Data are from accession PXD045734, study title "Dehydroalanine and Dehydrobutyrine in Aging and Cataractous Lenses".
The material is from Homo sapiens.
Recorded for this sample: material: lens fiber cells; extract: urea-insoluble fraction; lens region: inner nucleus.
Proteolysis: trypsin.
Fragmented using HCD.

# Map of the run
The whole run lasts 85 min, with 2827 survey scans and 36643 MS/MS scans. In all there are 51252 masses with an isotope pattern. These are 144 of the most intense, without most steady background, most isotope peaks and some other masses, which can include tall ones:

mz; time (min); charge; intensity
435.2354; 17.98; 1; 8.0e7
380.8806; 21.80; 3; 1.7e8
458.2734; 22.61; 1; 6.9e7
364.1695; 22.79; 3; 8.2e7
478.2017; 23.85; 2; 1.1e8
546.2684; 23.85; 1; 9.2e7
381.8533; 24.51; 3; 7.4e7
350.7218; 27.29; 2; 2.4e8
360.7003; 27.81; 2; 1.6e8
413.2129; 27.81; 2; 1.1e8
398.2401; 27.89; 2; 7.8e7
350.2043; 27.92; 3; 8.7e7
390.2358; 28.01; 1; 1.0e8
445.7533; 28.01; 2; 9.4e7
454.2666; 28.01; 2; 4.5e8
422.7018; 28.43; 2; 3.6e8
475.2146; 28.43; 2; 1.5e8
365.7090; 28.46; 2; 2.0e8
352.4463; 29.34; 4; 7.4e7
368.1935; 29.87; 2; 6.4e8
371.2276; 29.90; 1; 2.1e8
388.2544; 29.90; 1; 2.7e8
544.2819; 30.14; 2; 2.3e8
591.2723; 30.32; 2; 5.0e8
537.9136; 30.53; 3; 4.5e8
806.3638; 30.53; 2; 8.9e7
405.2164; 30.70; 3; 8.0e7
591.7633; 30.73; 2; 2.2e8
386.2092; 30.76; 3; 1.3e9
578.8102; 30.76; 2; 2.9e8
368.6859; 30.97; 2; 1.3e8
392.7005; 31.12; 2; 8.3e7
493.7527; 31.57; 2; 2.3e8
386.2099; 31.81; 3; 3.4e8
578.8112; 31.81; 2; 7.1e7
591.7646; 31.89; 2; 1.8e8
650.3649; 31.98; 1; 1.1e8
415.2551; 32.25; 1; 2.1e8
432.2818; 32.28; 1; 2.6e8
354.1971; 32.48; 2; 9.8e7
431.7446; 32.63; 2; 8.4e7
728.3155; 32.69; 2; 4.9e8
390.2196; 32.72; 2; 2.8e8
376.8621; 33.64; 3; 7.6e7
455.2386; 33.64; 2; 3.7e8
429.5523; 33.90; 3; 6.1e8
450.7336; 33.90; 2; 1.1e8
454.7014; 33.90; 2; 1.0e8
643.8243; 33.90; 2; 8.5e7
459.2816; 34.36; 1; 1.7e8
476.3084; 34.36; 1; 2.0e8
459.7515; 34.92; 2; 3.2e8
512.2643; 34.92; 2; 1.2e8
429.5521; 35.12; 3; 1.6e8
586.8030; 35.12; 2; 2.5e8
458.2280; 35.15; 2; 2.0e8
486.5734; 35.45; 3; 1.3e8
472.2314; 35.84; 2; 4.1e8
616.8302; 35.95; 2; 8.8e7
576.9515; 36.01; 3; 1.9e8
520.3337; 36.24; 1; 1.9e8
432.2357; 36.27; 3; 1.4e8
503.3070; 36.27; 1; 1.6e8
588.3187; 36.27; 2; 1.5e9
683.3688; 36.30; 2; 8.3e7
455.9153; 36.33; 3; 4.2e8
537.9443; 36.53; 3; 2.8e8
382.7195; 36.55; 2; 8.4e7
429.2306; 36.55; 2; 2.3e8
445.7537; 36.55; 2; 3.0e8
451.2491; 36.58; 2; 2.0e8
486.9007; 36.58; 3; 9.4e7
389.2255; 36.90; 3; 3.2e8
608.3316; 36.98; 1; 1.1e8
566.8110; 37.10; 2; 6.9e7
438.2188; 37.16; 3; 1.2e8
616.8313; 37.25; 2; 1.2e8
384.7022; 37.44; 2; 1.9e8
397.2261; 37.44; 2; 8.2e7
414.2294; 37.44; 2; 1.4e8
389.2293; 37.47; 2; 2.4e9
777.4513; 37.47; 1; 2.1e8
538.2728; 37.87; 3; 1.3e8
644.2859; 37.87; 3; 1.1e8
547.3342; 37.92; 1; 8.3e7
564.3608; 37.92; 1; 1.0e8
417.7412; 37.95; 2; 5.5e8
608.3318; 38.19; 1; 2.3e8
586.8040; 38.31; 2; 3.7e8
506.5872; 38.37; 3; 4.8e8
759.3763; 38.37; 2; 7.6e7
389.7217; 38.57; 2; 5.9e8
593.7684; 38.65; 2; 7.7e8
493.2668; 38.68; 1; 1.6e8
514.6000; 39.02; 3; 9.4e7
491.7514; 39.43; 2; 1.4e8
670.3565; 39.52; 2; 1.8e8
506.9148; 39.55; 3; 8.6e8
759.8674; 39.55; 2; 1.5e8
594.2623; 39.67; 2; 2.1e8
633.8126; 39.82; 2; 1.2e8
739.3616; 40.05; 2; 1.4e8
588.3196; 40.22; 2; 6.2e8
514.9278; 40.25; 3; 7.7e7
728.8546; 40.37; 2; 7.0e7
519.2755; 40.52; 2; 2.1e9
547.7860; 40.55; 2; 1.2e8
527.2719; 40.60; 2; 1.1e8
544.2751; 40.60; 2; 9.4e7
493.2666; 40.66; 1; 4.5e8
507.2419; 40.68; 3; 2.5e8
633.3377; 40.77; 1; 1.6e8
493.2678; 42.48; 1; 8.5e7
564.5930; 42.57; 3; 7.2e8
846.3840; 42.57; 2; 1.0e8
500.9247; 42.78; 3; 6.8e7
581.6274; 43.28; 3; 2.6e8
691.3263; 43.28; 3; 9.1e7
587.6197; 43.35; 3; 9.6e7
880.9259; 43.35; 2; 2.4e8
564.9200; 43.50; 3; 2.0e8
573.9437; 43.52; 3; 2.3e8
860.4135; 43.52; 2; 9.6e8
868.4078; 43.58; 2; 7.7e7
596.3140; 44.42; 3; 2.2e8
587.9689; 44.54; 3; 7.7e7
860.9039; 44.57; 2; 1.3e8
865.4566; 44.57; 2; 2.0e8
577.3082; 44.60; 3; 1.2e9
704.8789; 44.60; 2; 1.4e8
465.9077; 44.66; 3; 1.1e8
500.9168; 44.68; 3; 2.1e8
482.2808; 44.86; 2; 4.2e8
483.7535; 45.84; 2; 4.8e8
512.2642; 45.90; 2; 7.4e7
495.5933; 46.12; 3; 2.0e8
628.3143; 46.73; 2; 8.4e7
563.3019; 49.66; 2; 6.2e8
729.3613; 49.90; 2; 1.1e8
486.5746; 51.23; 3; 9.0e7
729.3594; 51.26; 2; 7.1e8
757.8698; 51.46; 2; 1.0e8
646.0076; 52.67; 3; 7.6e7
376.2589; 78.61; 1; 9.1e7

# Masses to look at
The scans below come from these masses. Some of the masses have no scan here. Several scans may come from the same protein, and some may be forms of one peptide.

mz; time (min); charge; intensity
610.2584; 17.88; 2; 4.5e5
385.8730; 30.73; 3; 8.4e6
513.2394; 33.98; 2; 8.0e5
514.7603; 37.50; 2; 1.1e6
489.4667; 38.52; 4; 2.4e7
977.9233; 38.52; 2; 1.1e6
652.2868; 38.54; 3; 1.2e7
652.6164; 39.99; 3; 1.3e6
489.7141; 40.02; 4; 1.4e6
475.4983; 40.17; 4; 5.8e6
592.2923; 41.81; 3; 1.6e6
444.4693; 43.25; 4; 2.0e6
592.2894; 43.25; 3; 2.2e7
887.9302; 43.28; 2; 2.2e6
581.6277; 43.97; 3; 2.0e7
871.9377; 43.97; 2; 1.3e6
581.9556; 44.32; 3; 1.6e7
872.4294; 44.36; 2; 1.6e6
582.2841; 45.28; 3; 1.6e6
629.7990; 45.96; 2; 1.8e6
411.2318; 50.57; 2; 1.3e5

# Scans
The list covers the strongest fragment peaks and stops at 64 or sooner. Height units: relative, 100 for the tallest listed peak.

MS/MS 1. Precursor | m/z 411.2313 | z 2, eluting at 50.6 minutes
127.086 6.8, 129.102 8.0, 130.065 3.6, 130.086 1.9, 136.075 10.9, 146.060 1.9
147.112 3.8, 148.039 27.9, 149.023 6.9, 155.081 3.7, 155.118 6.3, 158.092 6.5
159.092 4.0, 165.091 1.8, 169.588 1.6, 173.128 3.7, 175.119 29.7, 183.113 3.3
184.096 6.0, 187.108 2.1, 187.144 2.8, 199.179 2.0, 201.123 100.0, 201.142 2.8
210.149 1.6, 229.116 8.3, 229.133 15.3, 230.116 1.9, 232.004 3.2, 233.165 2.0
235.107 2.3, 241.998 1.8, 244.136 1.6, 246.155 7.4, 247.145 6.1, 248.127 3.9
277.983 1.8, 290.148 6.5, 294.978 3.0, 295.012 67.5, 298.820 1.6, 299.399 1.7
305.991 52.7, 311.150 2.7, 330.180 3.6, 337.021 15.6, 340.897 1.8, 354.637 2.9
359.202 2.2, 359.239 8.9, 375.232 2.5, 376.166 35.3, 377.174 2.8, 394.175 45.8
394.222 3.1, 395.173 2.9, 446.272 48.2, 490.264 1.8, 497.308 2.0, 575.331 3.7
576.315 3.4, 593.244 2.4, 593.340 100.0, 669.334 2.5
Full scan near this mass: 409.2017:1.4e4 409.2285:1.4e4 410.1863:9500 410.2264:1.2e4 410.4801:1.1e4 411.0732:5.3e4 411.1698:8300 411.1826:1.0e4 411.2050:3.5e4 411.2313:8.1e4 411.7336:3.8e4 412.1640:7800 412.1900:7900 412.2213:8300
Peak identities: 158.092 [y1-NH3]; 175.119 [y1]; 201.123 [a2]; 229.116 [b2]; 235.107 [int. FS]; 246.155 [y2]; 359.239 [y3]; 446.272 [y4]; 575.331 [y5-H2O]; 576.315 [y5-NH3]; 593.340 [y5]
Proposed sequence: DLFSLAR
Match probability: 98%
Protein: Puromycin-sensitive aminopeptidase (NPEPPS, P55786)

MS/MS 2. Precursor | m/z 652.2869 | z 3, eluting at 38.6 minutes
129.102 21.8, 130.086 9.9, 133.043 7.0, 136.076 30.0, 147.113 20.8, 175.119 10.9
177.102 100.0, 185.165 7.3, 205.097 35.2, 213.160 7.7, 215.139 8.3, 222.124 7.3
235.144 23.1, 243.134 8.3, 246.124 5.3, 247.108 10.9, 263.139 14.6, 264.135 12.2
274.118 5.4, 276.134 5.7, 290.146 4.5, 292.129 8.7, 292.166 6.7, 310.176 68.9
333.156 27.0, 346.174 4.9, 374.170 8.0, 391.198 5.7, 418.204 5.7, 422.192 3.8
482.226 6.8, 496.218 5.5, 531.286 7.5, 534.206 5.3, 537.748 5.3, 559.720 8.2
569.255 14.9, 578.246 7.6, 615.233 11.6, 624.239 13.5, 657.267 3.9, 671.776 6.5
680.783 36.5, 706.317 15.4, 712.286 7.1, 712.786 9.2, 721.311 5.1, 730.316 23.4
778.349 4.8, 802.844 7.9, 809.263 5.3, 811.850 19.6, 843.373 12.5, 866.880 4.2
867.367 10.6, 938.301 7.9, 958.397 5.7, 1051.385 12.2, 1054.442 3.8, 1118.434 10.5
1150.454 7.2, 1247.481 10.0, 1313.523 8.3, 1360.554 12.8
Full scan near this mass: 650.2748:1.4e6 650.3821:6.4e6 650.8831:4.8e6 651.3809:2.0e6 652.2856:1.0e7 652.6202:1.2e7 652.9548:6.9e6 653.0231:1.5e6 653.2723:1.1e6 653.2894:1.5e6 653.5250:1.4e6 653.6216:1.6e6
Peak identities: 129.102 [y1-H2O]; 130.086 [y1-NH3]; 133.043 [imm. C(cam)]; 136.076 [imm. Y]; 147.113 [y1]; 177.102 [a2]; 185.165 [int. VL-CO]; 205.097 [b2]; 213.160 [int. VL]; 215.139 [int. LE-CO]; 235.144 [int. YV-CO]; 243.134 [int. LE]; 263.139 [int. YV]; 264.135 [int. QY-CO]; 276.134 [int. FQ]; 292.129 [int. QY]; 292.166 [y2-H2O]; 310.176 [y2]; 333.156 [b3]; 391.198 [int. QYV]; 422.192 [y7 2+]; 482.226 [y4]; 496.218 [b4]; 559.720 [y9 2+]; 569.255 [y5]; 615.233 [y10-H2O 2+]; 624.239 [y10 2+]; 671.776 [y11-H2O 2+]; 680.783 [y11 2+]; 706.317 [y6]; 721.311 [y12-H2O 2+]; 730.316 [y12 2+]; 802.844 [y13-H2O 2+]; 811.850 [y13 2+]; 843.373 [y7]; 866.880 [y14-H2O 2+]; 867.367 [y14-NH3 2+]; 958.397 [y8]; 1118.434 [y9]; 1247.481 [y10]; 1360.554 [y11]
Proposed sequence: GFQYVLEC[Carbamidomethyl]DHHSGDYK
Match probability: 99%
Protein: Beta-crystallin A4 (CRYBA4, P53673)

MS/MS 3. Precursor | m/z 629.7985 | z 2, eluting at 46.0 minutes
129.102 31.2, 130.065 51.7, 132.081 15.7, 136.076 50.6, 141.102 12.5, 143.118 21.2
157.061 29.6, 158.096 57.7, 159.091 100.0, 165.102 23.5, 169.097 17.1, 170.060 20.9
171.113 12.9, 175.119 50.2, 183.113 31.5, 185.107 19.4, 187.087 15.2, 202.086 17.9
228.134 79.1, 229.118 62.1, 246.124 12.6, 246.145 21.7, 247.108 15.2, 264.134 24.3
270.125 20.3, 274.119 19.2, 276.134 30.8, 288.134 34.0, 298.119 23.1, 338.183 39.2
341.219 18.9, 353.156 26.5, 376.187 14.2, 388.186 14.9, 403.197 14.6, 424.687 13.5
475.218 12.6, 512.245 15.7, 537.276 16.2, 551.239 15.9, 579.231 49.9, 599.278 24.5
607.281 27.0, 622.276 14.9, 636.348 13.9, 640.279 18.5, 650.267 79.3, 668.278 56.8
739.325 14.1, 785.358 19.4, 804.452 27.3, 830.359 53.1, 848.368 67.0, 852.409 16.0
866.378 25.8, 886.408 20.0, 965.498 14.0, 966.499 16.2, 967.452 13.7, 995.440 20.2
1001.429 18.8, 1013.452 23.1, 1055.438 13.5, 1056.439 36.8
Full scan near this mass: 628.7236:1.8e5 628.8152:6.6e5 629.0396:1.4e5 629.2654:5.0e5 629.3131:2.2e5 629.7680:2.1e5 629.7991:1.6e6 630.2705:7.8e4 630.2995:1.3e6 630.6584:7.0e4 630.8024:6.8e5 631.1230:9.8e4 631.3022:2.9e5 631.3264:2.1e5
Peak identities: 159.091 [imm. W]; 228.134 [y2-H2O]; 229.118 [y2-NH3]; 246.145 [y2]; 288.134 [a2]; 298.119 [b2-H2O]; 353.156 [int. GSHA]; 376.187 [y3-NH3]; 424.687 [b8-H2O 2+]; 579.231 [b5-H2O]; 640.279 [a6]; 650.267 [b6-H2O]; 668.278 [b6]; 848.368 [b8-H2O]; 866.378 [b8]; 995.440 [b9-H2O]; 1013.452 [b9]
Proposed sequence: EWGSHAPTFQV
Match probability: 80%
Protein: Beta-crystallin A4 (CRYBA4, P53673), if the peptide is right

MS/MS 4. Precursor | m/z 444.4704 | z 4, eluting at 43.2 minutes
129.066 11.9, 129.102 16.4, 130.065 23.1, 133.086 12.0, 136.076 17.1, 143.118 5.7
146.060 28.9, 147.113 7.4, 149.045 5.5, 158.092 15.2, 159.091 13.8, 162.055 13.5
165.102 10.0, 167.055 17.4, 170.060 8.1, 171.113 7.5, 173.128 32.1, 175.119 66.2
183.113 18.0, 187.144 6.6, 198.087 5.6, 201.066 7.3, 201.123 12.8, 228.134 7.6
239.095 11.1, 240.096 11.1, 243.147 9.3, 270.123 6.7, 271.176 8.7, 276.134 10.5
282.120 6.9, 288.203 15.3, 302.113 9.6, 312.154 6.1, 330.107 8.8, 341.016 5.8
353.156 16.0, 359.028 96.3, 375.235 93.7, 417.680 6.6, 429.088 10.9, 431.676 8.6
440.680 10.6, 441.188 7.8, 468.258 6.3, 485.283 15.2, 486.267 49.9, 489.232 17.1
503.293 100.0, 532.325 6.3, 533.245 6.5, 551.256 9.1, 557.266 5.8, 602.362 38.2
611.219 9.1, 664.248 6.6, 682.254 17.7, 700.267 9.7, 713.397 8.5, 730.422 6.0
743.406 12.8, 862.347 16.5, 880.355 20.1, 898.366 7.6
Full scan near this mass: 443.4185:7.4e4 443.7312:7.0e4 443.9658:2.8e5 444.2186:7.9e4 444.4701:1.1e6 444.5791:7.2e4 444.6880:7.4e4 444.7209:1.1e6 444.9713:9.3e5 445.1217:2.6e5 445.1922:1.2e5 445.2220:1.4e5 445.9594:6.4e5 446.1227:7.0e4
Peak identities: 158.092 [y1-NH3]; 159.091 [imm. W]; 173.128 [int. SI-CO]; 175.119 [y1]; 183.113 [int. SI-H2O]; 201.123 [int. SI]; 228.134 [int. QV]; 243.147 [y4-H2O 2+]; 271.176 [y2-NH3]; 276.134 [int. FQ]; 282.120 [int. GSH]; 288.203 [y2]; 330.107 [b2-H2O]; 353.156 [int. GSHA]; 375.235 [y3]; 440.680 [b8-H2O 2+]; 485.283 [y4-H2O]; 486.267 [y4-NH3]; 503.293 [y4]; 602.362 [y5]; 611.219 [b5-H2O]; 682.254 [b6-H2O]; 700.267 [b6]; 713.397 [y6-NH3]; 730.422 [y6]; 880.355 [b8-H2O]; 898.366 [b8]
Proposed sequence: EW[Dioxidation]GSHAPTFQVQSIR
Match probability: 85%
Protein: Beta-crystallin A4 (CRYBA4, P53673)

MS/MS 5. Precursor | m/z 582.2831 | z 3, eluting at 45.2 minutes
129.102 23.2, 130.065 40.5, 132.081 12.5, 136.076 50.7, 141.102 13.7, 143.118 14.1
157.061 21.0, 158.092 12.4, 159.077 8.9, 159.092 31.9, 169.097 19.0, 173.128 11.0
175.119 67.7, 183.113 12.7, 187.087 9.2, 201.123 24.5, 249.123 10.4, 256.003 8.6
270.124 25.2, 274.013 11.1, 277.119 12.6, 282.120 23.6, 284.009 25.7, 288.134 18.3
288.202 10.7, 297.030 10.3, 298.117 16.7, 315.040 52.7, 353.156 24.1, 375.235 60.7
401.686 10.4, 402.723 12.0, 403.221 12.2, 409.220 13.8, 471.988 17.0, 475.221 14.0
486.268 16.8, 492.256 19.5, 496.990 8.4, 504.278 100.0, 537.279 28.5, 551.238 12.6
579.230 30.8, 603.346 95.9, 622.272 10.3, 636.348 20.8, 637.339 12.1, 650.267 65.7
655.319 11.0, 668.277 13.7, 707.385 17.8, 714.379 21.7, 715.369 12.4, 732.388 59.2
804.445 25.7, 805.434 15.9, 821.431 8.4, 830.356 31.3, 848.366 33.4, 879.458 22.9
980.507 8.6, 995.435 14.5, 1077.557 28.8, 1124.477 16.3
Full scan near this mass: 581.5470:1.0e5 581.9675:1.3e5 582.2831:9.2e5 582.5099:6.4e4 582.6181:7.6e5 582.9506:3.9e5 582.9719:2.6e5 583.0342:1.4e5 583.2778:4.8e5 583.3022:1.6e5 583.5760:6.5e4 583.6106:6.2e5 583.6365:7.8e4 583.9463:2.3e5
Compared with scan 4, the neutral mass is about 30.03 Da lighter. Recurring here: that scan's y1, y2 and y3.
Peak identities: 141.102 [int. AP-CO]; 158.092 [y1-NH3]; 159.092 [imm. W]; 169.097 [int. AP]; 173.128 [int. SI-CO]; 175.119 [y1]; 183.113 [int. SI-H2O]; 201.123 [int. SI]; 249.123 [int. TF]; 277.119 [int. FQ[Deamidated]]; 282.120 [int. GSH]; 288.134 [a2]; 288.202 [y2]; 298.117 [b2-H2O]; 353.156 [int. GSHA]; 375.235 [y3]; 475.221 [int. PTFQ[Deamidated]]; 486.268 [y4-H2O]; 504.278 [y4]; 579.230 [b5-H2O]; 603.346 [y5]; 650.267 [b6-H2O]; 668.277 [b6]; 714.379 [y6-H2O]; 732.388 [y6]; 848.366 [b8-H2O]; 879.458 [y7]; 980.507 [y8]; 995.435 [b9-H2O]; 1077.557 [y9]; 1124.477 [b10-H2O]
Proposed sequence: EWGSHAPTFQ[Deamidated]VQ[Deamidated]SIR
Match probability: 99%
Protein: Beta-crystallin A4 (CRYBA4, P53673)

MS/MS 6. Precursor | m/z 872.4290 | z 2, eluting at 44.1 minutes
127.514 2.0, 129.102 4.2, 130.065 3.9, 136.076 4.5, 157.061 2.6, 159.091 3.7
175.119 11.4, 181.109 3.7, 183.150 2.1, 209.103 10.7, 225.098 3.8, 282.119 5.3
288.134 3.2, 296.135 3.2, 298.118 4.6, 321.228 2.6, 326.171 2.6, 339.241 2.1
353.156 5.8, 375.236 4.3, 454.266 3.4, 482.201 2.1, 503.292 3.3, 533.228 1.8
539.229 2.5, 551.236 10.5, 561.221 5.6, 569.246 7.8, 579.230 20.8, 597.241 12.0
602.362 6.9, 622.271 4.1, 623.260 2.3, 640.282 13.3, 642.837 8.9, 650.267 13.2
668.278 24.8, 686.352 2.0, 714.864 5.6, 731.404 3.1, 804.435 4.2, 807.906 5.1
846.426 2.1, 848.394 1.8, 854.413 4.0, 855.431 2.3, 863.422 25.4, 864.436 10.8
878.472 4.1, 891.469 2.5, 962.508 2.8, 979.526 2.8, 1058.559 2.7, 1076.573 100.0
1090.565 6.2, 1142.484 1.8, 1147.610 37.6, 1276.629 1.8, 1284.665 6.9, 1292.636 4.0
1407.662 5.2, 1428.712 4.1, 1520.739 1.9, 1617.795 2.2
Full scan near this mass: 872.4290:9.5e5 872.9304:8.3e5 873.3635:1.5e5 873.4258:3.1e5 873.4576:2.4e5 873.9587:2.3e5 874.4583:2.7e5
Compared with scan 5, the neutral mass is about 0.98 Da lighter. Shared peaks include that scan's b6, y1 and y3. Moved by the same mass: that scan's y4 to 503.292, y5 to 602.362, y6 to 731.404, y7 to 878.472, y8 to 979.526.
Peak identities: 159.091 [imm. W]; 175.119 [y1]; 181.109 [int. HA-CO]; 209.103 [int. HA]; 225.098 [int. SH]; 282.119 [int. GSH]; 288.134 [a2]; 296.135 [int. SHA]; 298.118 [b2-H2O]; 353.156 [int. GSHA]; 375.236 [y3]; 503.292 [y4]; 569.246 [a5]; 579.230 [b5-H2O]; 597.241 [b5]; 602.362 [y5]; 640.282 [a6]; 642.837 [y11 2+]; 650.267 [b6-H2O]; 668.278 [b6]; 686.352 [y12 2+]; 714.864 [y13 2+]; 731.404 [y6]; 807.906 [y14 2+]; 863.422 [p-H2O 2+]; 878.472 [y7]; 979.526 [y8]; 1058.559 [y9-H2O]; 1076.573 [y9]; 1142.484 [b10]; 1147.610 [y10]; 1284.665 [y11]; 1428.712 [y13]
Proposed sequence: EWGSHAPTFQ[Deamidated]VQSIR
Match probability: 99%
Protein: Beta-crystallin A4 (CRYBA4, P53673)

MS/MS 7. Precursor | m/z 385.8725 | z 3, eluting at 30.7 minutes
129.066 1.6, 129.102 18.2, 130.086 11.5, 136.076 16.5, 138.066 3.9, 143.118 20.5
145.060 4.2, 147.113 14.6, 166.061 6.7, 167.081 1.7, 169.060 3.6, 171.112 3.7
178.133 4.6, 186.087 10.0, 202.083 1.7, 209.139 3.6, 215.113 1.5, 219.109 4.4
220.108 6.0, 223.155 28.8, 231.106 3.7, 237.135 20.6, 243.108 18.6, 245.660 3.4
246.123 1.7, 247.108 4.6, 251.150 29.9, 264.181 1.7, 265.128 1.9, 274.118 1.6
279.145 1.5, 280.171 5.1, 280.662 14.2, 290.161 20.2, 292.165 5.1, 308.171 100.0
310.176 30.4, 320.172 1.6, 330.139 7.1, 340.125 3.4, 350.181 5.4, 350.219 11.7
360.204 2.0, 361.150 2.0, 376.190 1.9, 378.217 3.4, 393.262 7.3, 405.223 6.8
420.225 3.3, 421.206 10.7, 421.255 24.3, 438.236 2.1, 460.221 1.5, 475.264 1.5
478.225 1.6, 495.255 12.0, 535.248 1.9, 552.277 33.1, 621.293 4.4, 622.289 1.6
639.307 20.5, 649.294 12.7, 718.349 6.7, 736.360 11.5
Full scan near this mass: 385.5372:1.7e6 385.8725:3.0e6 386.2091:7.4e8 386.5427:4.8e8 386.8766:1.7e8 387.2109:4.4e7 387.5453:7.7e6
Peak identities: none
Proposed sequence: no peptide assigned
Several fragments fit a peptide of similar m/z: AVHLPSGGQYK, 3+, precursor 386.21. Ions: 147.113 [y1]; 171.112 [b2]; 308.171 [b3]; 310.176 [y2]; 421.255 [b4]; 438.236 [y3]; 495.255 [y4]; 552.277 [y5]; 639.307 [y6]; 736.360 [y7]

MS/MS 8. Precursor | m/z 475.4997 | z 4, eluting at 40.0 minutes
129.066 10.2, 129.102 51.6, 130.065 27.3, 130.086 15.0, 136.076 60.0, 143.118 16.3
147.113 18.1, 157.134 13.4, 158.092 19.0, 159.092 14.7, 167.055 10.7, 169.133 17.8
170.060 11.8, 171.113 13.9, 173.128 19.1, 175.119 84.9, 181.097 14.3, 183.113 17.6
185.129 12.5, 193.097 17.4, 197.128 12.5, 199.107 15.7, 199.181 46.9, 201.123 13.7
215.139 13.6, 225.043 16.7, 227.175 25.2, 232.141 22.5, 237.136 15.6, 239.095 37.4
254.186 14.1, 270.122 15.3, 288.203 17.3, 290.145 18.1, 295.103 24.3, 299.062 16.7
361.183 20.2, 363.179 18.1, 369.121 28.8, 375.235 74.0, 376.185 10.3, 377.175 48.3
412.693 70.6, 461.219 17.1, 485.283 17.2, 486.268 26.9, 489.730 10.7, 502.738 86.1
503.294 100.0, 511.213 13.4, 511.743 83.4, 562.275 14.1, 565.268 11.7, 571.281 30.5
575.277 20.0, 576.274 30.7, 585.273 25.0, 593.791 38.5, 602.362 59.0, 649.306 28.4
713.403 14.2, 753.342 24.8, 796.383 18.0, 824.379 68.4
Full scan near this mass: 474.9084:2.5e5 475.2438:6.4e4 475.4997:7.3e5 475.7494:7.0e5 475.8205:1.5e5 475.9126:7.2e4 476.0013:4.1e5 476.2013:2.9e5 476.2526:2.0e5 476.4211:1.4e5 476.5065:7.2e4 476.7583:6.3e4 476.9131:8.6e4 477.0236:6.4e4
Against scan 4, this peptide measures about 124.12 Da heavier. Recurring here: scan 4's y1, y2, y3, y4 and y5. Moved by the same mass: scan 4's b6 to 824.379 (b7 here).
Peak identities: 158.092 [y1-NH3]; 159.092 [imm. W]; 171.113 [int. PT-CO]; 173.128 [int. SI-CO]; 175.119 [y1]; 181.097 [int. PT-H2O]; 183.113 [int. SI-H2O]; 199.107 [int. PT]; 201.123 [int. SI]; 288.203 [y2]; 375.235 [y3]; 377.175 [b6 2+]; 412.693 [b7 2+]; 461.219 [b8 2+]; 485.283 [y4-H2O]; 486.268 [y4-NH3]; 502.738 [b9-H2O 2+]; 503.294 [y4]; 511.743 [b9 2+]; 576.274 [b10-H2O 2+]; 585.273 [b10 2+]; 602.362 [y5]; 649.306 [b11 2+]; 753.342 [b6]; 796.383 [a7]; 824.379 [b7]
Proposed sequence: REWGSHAPTFQVQSIR
Match probability: 99%
Protein: Beta-crystallin A4 (CRYBA4, P53673)

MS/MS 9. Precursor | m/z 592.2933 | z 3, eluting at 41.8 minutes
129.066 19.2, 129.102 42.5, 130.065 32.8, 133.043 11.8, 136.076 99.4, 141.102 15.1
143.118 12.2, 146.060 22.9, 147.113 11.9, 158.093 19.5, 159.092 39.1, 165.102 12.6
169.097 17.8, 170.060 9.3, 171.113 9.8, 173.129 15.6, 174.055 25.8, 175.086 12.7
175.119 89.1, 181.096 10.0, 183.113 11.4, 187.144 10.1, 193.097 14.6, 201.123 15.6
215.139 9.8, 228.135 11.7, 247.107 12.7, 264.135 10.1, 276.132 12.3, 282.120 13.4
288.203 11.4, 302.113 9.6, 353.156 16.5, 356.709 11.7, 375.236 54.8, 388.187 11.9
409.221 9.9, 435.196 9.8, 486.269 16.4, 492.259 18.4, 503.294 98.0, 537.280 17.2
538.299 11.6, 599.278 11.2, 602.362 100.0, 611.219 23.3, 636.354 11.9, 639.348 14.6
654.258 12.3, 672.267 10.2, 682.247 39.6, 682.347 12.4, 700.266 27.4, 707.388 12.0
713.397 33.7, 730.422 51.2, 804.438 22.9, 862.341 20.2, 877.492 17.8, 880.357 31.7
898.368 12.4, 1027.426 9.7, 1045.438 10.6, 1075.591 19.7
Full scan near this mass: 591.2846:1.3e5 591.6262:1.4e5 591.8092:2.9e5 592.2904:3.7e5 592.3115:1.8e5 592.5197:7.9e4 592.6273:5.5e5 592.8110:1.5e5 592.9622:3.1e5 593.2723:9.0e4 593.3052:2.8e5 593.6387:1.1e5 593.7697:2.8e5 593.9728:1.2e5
The same neutral mass as scan 4, at another charge. Recurring here: scan 4's b6, b8, y1, y2, y3, y4, y5 and y6.
Peak identities: 141.102 [int. AP-CO]; 158.093 [y1-NH3]; 159.092 [imm. W]; 169.097 [int. AP]; 173.129 [int. SI-CO]; 175.119 [y1]; 183.113 [int. SI-H2O]; 201.123 [int. SI]; 228.135 [int. QV]; 276.132 [int. FQ]; 282.120 [int. GSH]; 288.203 [y2]; 353.156 [int. GSHA]; 356.709 [y6-H2O 2+]; 375.236 [y3]; 486.269 [y4-NH3]; 503.294 [y4]; 538.299 [y9 2+]; 602.362 [y5]; 611.219 [b5-H2O]; 700.266 [b6]; 713.397 [y6-NH3]; 730.422 [y6]; 877.492 [y7]; 880.357 [b8-H2O]; 898.368 [b8]; 1027.426 [b9-H2O]; 1045.438 [b9]; 1075.591 [y9]
Proposed sequence: EW[Dioxidation]GSHAPTFQVQSIR
Match probability: 85%
Protein: Beta-crystallin A4 (CRYBA4, P53673)

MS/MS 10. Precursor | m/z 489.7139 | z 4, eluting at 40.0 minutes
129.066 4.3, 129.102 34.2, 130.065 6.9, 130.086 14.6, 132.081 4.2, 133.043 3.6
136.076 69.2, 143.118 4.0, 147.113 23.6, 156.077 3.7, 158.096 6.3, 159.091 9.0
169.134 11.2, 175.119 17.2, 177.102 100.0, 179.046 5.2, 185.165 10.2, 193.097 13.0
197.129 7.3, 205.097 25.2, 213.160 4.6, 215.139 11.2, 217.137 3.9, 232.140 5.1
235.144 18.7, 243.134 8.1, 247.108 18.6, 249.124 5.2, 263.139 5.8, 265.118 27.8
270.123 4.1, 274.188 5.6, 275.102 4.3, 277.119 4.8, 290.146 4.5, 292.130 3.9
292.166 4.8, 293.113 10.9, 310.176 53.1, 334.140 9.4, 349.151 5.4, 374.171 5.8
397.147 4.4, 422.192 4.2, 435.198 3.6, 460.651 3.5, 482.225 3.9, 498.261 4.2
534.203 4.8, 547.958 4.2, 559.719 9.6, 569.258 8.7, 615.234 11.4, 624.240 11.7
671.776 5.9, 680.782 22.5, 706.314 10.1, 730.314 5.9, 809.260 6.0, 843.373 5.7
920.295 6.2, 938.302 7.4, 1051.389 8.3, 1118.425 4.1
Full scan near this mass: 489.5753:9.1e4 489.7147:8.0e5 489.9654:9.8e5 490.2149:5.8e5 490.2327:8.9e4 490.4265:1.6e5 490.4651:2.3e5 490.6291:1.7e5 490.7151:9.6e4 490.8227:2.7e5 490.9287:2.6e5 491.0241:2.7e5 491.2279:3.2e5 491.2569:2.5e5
Relative to scan 2, the neutral mass is about 0.99 Da heavier. The peaks in common include that scan's y6, y7, y7 2+, y9, y9 2+, y10 2+, y11 2+ and y12 2+. Shifted by that mass: scan 2's b3 to 334.140.
Peak identities: 129.102 [y1-H2O]; 130.086 [y1-NH3]; 133.043 [imm. C(cam)]; 136.076 [imm. Y]; 147.113 [y1]; 177.102 [a2]; 185.165 [int. VL-CO]; 205.097 [b2]; 213.160 [int. VL]; 215.139 [int. LE-CO]; 235.144 [int. YV-CO]; 243.134 [int. LE]; 249.124 [int. FQ[Deamidated]-CO]; 263.139 [int. YV]; 265.118 [int. Q[Deamidated]Y-CO]; 277.119 [int. FQ[Deamidated]]; 292.166 [y2-H2O]; 293.113 [int. Q[Deamidated]Y]; 310.176 [y2]; 334.140 [b3]; 397.147 [int. HSGD]; 422.192 [y7 2+]; 482.225 [y4]; 559.719 [y9 2+]; 569.258 [y5]; 615.234 [y10-H2O 2+]; 624.240 [y10 2+]; 671.776 [y11-H2O 2+]; 680.782 [y11 2+]; 706.314 [y6]; 730.314 [y12 2+]; 843.373 [y7]; 1118.425 [y9]
Proposed sequence: GFQ[Deamidated]YVLEC[Carbamidomethyl]DHHSGDYK
Match probability: 95%
Protein: Beta-crystallin A4 (CRYBA4, P53673)

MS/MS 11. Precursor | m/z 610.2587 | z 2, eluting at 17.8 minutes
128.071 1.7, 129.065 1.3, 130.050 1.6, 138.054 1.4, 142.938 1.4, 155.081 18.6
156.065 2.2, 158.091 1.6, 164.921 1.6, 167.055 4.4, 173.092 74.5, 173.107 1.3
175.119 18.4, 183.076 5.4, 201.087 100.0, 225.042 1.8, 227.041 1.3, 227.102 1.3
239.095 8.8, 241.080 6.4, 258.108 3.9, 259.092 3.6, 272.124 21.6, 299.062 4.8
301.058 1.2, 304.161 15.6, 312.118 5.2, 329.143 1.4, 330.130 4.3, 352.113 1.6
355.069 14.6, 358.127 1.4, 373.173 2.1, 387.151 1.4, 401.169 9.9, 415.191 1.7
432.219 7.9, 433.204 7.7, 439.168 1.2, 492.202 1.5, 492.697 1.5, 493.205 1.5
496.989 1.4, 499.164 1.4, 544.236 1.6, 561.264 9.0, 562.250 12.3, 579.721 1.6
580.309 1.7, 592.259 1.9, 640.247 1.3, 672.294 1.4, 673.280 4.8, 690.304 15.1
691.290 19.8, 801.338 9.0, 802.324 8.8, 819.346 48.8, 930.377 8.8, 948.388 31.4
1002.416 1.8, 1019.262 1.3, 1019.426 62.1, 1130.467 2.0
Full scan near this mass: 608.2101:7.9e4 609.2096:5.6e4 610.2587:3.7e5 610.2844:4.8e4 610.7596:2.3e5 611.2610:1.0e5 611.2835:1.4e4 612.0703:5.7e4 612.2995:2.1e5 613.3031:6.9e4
Peak identities: 158.091 [y1-NH3]; 173.092 [a2]; 175.119 [y1]; 183.076 [b2-H2O]; 201.087 [b2]; 241.080 [int. EQ[Deamidated]-H2O]; 258.108 [int. EQ]; 259.092 [int. EQ[Deamidated]]; 272.124 [b3]; 304.161 [y2]; 312.118 [int. Q[Deamidated]AE-H2O]; 330.130 [int. Q[Deamidated]AE]; 373.173 [a4]; 387.151 [int. EEQ]; 401.169 [b4]; 415.191 [y3-NH3]; 432.219 [y3]; 544.236 [y4-NH3]; 561.264 [y4]; 672.294 [y5-H2O]; 673.280 [y5-NH3]; 690.304 [y5]; 801.338 [y6-H2O]; 802.324 [y6-NH3]; 819.346 [y6]; 930.377 [y7-H2O]; 948.388 [y7]; 1019.426 [y8]; 1130.467 [y9-H2O]
Proposed sequence: AQ[Deamidated]AEQ[Deamidated]EEQER
Match probability: 65%
Other contenders: AQ[Deamidated]AEQEEQ[Deamidated]ER (30%)
Localization is not certain.
Protein: MAP7 domain-containing protein 1 (MAP7D1, Q3KQU3)

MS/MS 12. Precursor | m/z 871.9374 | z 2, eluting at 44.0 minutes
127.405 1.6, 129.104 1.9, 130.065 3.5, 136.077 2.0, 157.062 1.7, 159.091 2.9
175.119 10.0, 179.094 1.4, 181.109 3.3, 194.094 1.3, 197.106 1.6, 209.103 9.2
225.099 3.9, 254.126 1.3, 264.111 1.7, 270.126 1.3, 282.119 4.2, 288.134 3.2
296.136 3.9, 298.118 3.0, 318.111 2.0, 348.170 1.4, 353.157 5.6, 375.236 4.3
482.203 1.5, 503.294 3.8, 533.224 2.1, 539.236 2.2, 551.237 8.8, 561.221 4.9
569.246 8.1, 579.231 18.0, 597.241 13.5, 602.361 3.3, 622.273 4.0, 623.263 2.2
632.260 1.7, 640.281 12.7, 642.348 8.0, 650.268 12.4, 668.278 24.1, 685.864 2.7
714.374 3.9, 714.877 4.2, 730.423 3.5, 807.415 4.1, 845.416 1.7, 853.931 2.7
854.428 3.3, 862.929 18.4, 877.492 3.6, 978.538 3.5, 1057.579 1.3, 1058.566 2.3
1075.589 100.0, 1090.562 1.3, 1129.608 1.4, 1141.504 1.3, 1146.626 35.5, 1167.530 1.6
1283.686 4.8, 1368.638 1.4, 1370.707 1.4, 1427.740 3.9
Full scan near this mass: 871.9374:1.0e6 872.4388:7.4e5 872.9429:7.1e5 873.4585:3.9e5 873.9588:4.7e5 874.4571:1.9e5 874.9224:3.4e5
Against scan 6, the neutral mass is about 0.98 Da lighter. The peaks in common include that scan's b5, b6, y1, y3, y4 and y5. Moved by the same mass: scan 6's b10 to 1141.504, y6 to 730.423, y7 to 877.492, y8 to 978.538, y9 to 1075.589.
Peak identities: 159.091 [imm. W]; 175.119 [y1]; 181.109 [int. HA-CO]; 209.103 [int. HA]; 225.099 [int. SH]; 264.111 [int. GSH-H2O]; 282.119 [int. GSH]; 288.134 [a2]; 296.136 [int. SHA]; 298.118 [b2-H2O]; 353.157 [int. GSHA]; 375.236 [y3]; 503.294 [y4]; 569.246 [a5]; 579.231 [b5-H2O]; 597.241 [b5]; 602.361 [y5]; 640.281 [a6]; 642.348 [y11 2+]; 650.268 [b6-H2O]; 668.278 [b6]; 685.864 [y12 2+]; 714.374 [y13 2+]; 714.877 [y13 2+ isotope]; 730.423 [y6]; 807.415 [y14 2+]; 862.929 [p-H2O 2+]; 877.492 [y7]; 978.538 [y8]; 1057.579 [y9-H2O]; 1058.566 [y9-NH3]; 1075.589 [y9]; 1129.608 [y10-NH3]; 1141.504 [b10]; 1146.626 [y10]; 1283.686 [y11]; 1368.638 [b12]; 1370.707 [y12]; 1427.740 [y13]
Proposed sequence: EWGSHAPTFQVQSIR
Match probability: 99%
Protein: Beta-crystallin A4 (CRYBA4, P53673)

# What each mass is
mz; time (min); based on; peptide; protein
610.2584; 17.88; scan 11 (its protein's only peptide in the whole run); AQ[Deamidated]AEQ[Deamidated]EEQER (site uncertain); MAP7D1 (rests on one peptide)
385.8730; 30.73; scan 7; no label; -
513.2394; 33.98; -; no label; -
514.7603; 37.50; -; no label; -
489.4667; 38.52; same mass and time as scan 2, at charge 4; GFQYVLEC[Carbamidomethyl]DHHSGDYK; CRYBA4
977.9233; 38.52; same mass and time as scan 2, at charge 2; GFQYVLEC[Carbamidomethyl]DHHSGDYK; CRYBA4
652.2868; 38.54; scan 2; GFQYVLEC[Carbamidomethyl]DHHSGDYK; CRYBA4
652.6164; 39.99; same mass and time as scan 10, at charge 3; GFQ[Deamidated]YVLEC[Carbamidomethyl]DHHSGDYK; CRYBA4
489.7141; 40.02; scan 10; GFQ[Deamidated]YVLEC[Carbamidomethyl]DHHSGDYK; CRYBA4
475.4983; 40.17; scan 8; REWGSHAPTFQVQSIR; CRYBA4
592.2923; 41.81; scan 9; EW[Dioxidation]GSHAPTFQVQSIR; CRYBA4
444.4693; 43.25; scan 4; EW[Dioxidation]GSHAPTFQVQSIR; CRYBA4
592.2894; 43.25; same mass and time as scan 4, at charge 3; EW[Dioxidation]GSHAPTFQVQSIR; CRYBA4
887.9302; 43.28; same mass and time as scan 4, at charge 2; EW[Dioxidation]GSHAPTFQVQSIR; CRYBA4
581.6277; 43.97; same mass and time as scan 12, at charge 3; EWGSHAPTFQVQSIR; CRYBA4
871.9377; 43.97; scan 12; EWGSHAPTFQVQSIR; CRYBA4
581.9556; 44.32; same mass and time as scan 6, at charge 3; EWGSHAPTFQ[Deamidated]VQSIR; CRYBA4
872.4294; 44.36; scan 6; EWGSHAPTFQ[Deamidated]VQSIR; CRYBA4
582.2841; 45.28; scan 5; EWGSHAPTFQ[Deamidated]VQ[Deamidated]SIR; CRYBA4
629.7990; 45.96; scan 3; EWGSHAPTFQV (uncertain); CRYBA4, if the peptide is right
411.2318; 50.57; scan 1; DLFSLAR; NPEPPS

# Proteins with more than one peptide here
- Scans 2, 4, 5, 6, 8, 9, 10 and 12: 3 peptides of Beta-crystallin A4 (CRYBA4, P53673). These scans cover residues 159-174 and 177-192 of its 196 residues. Scan 3 may belong here too.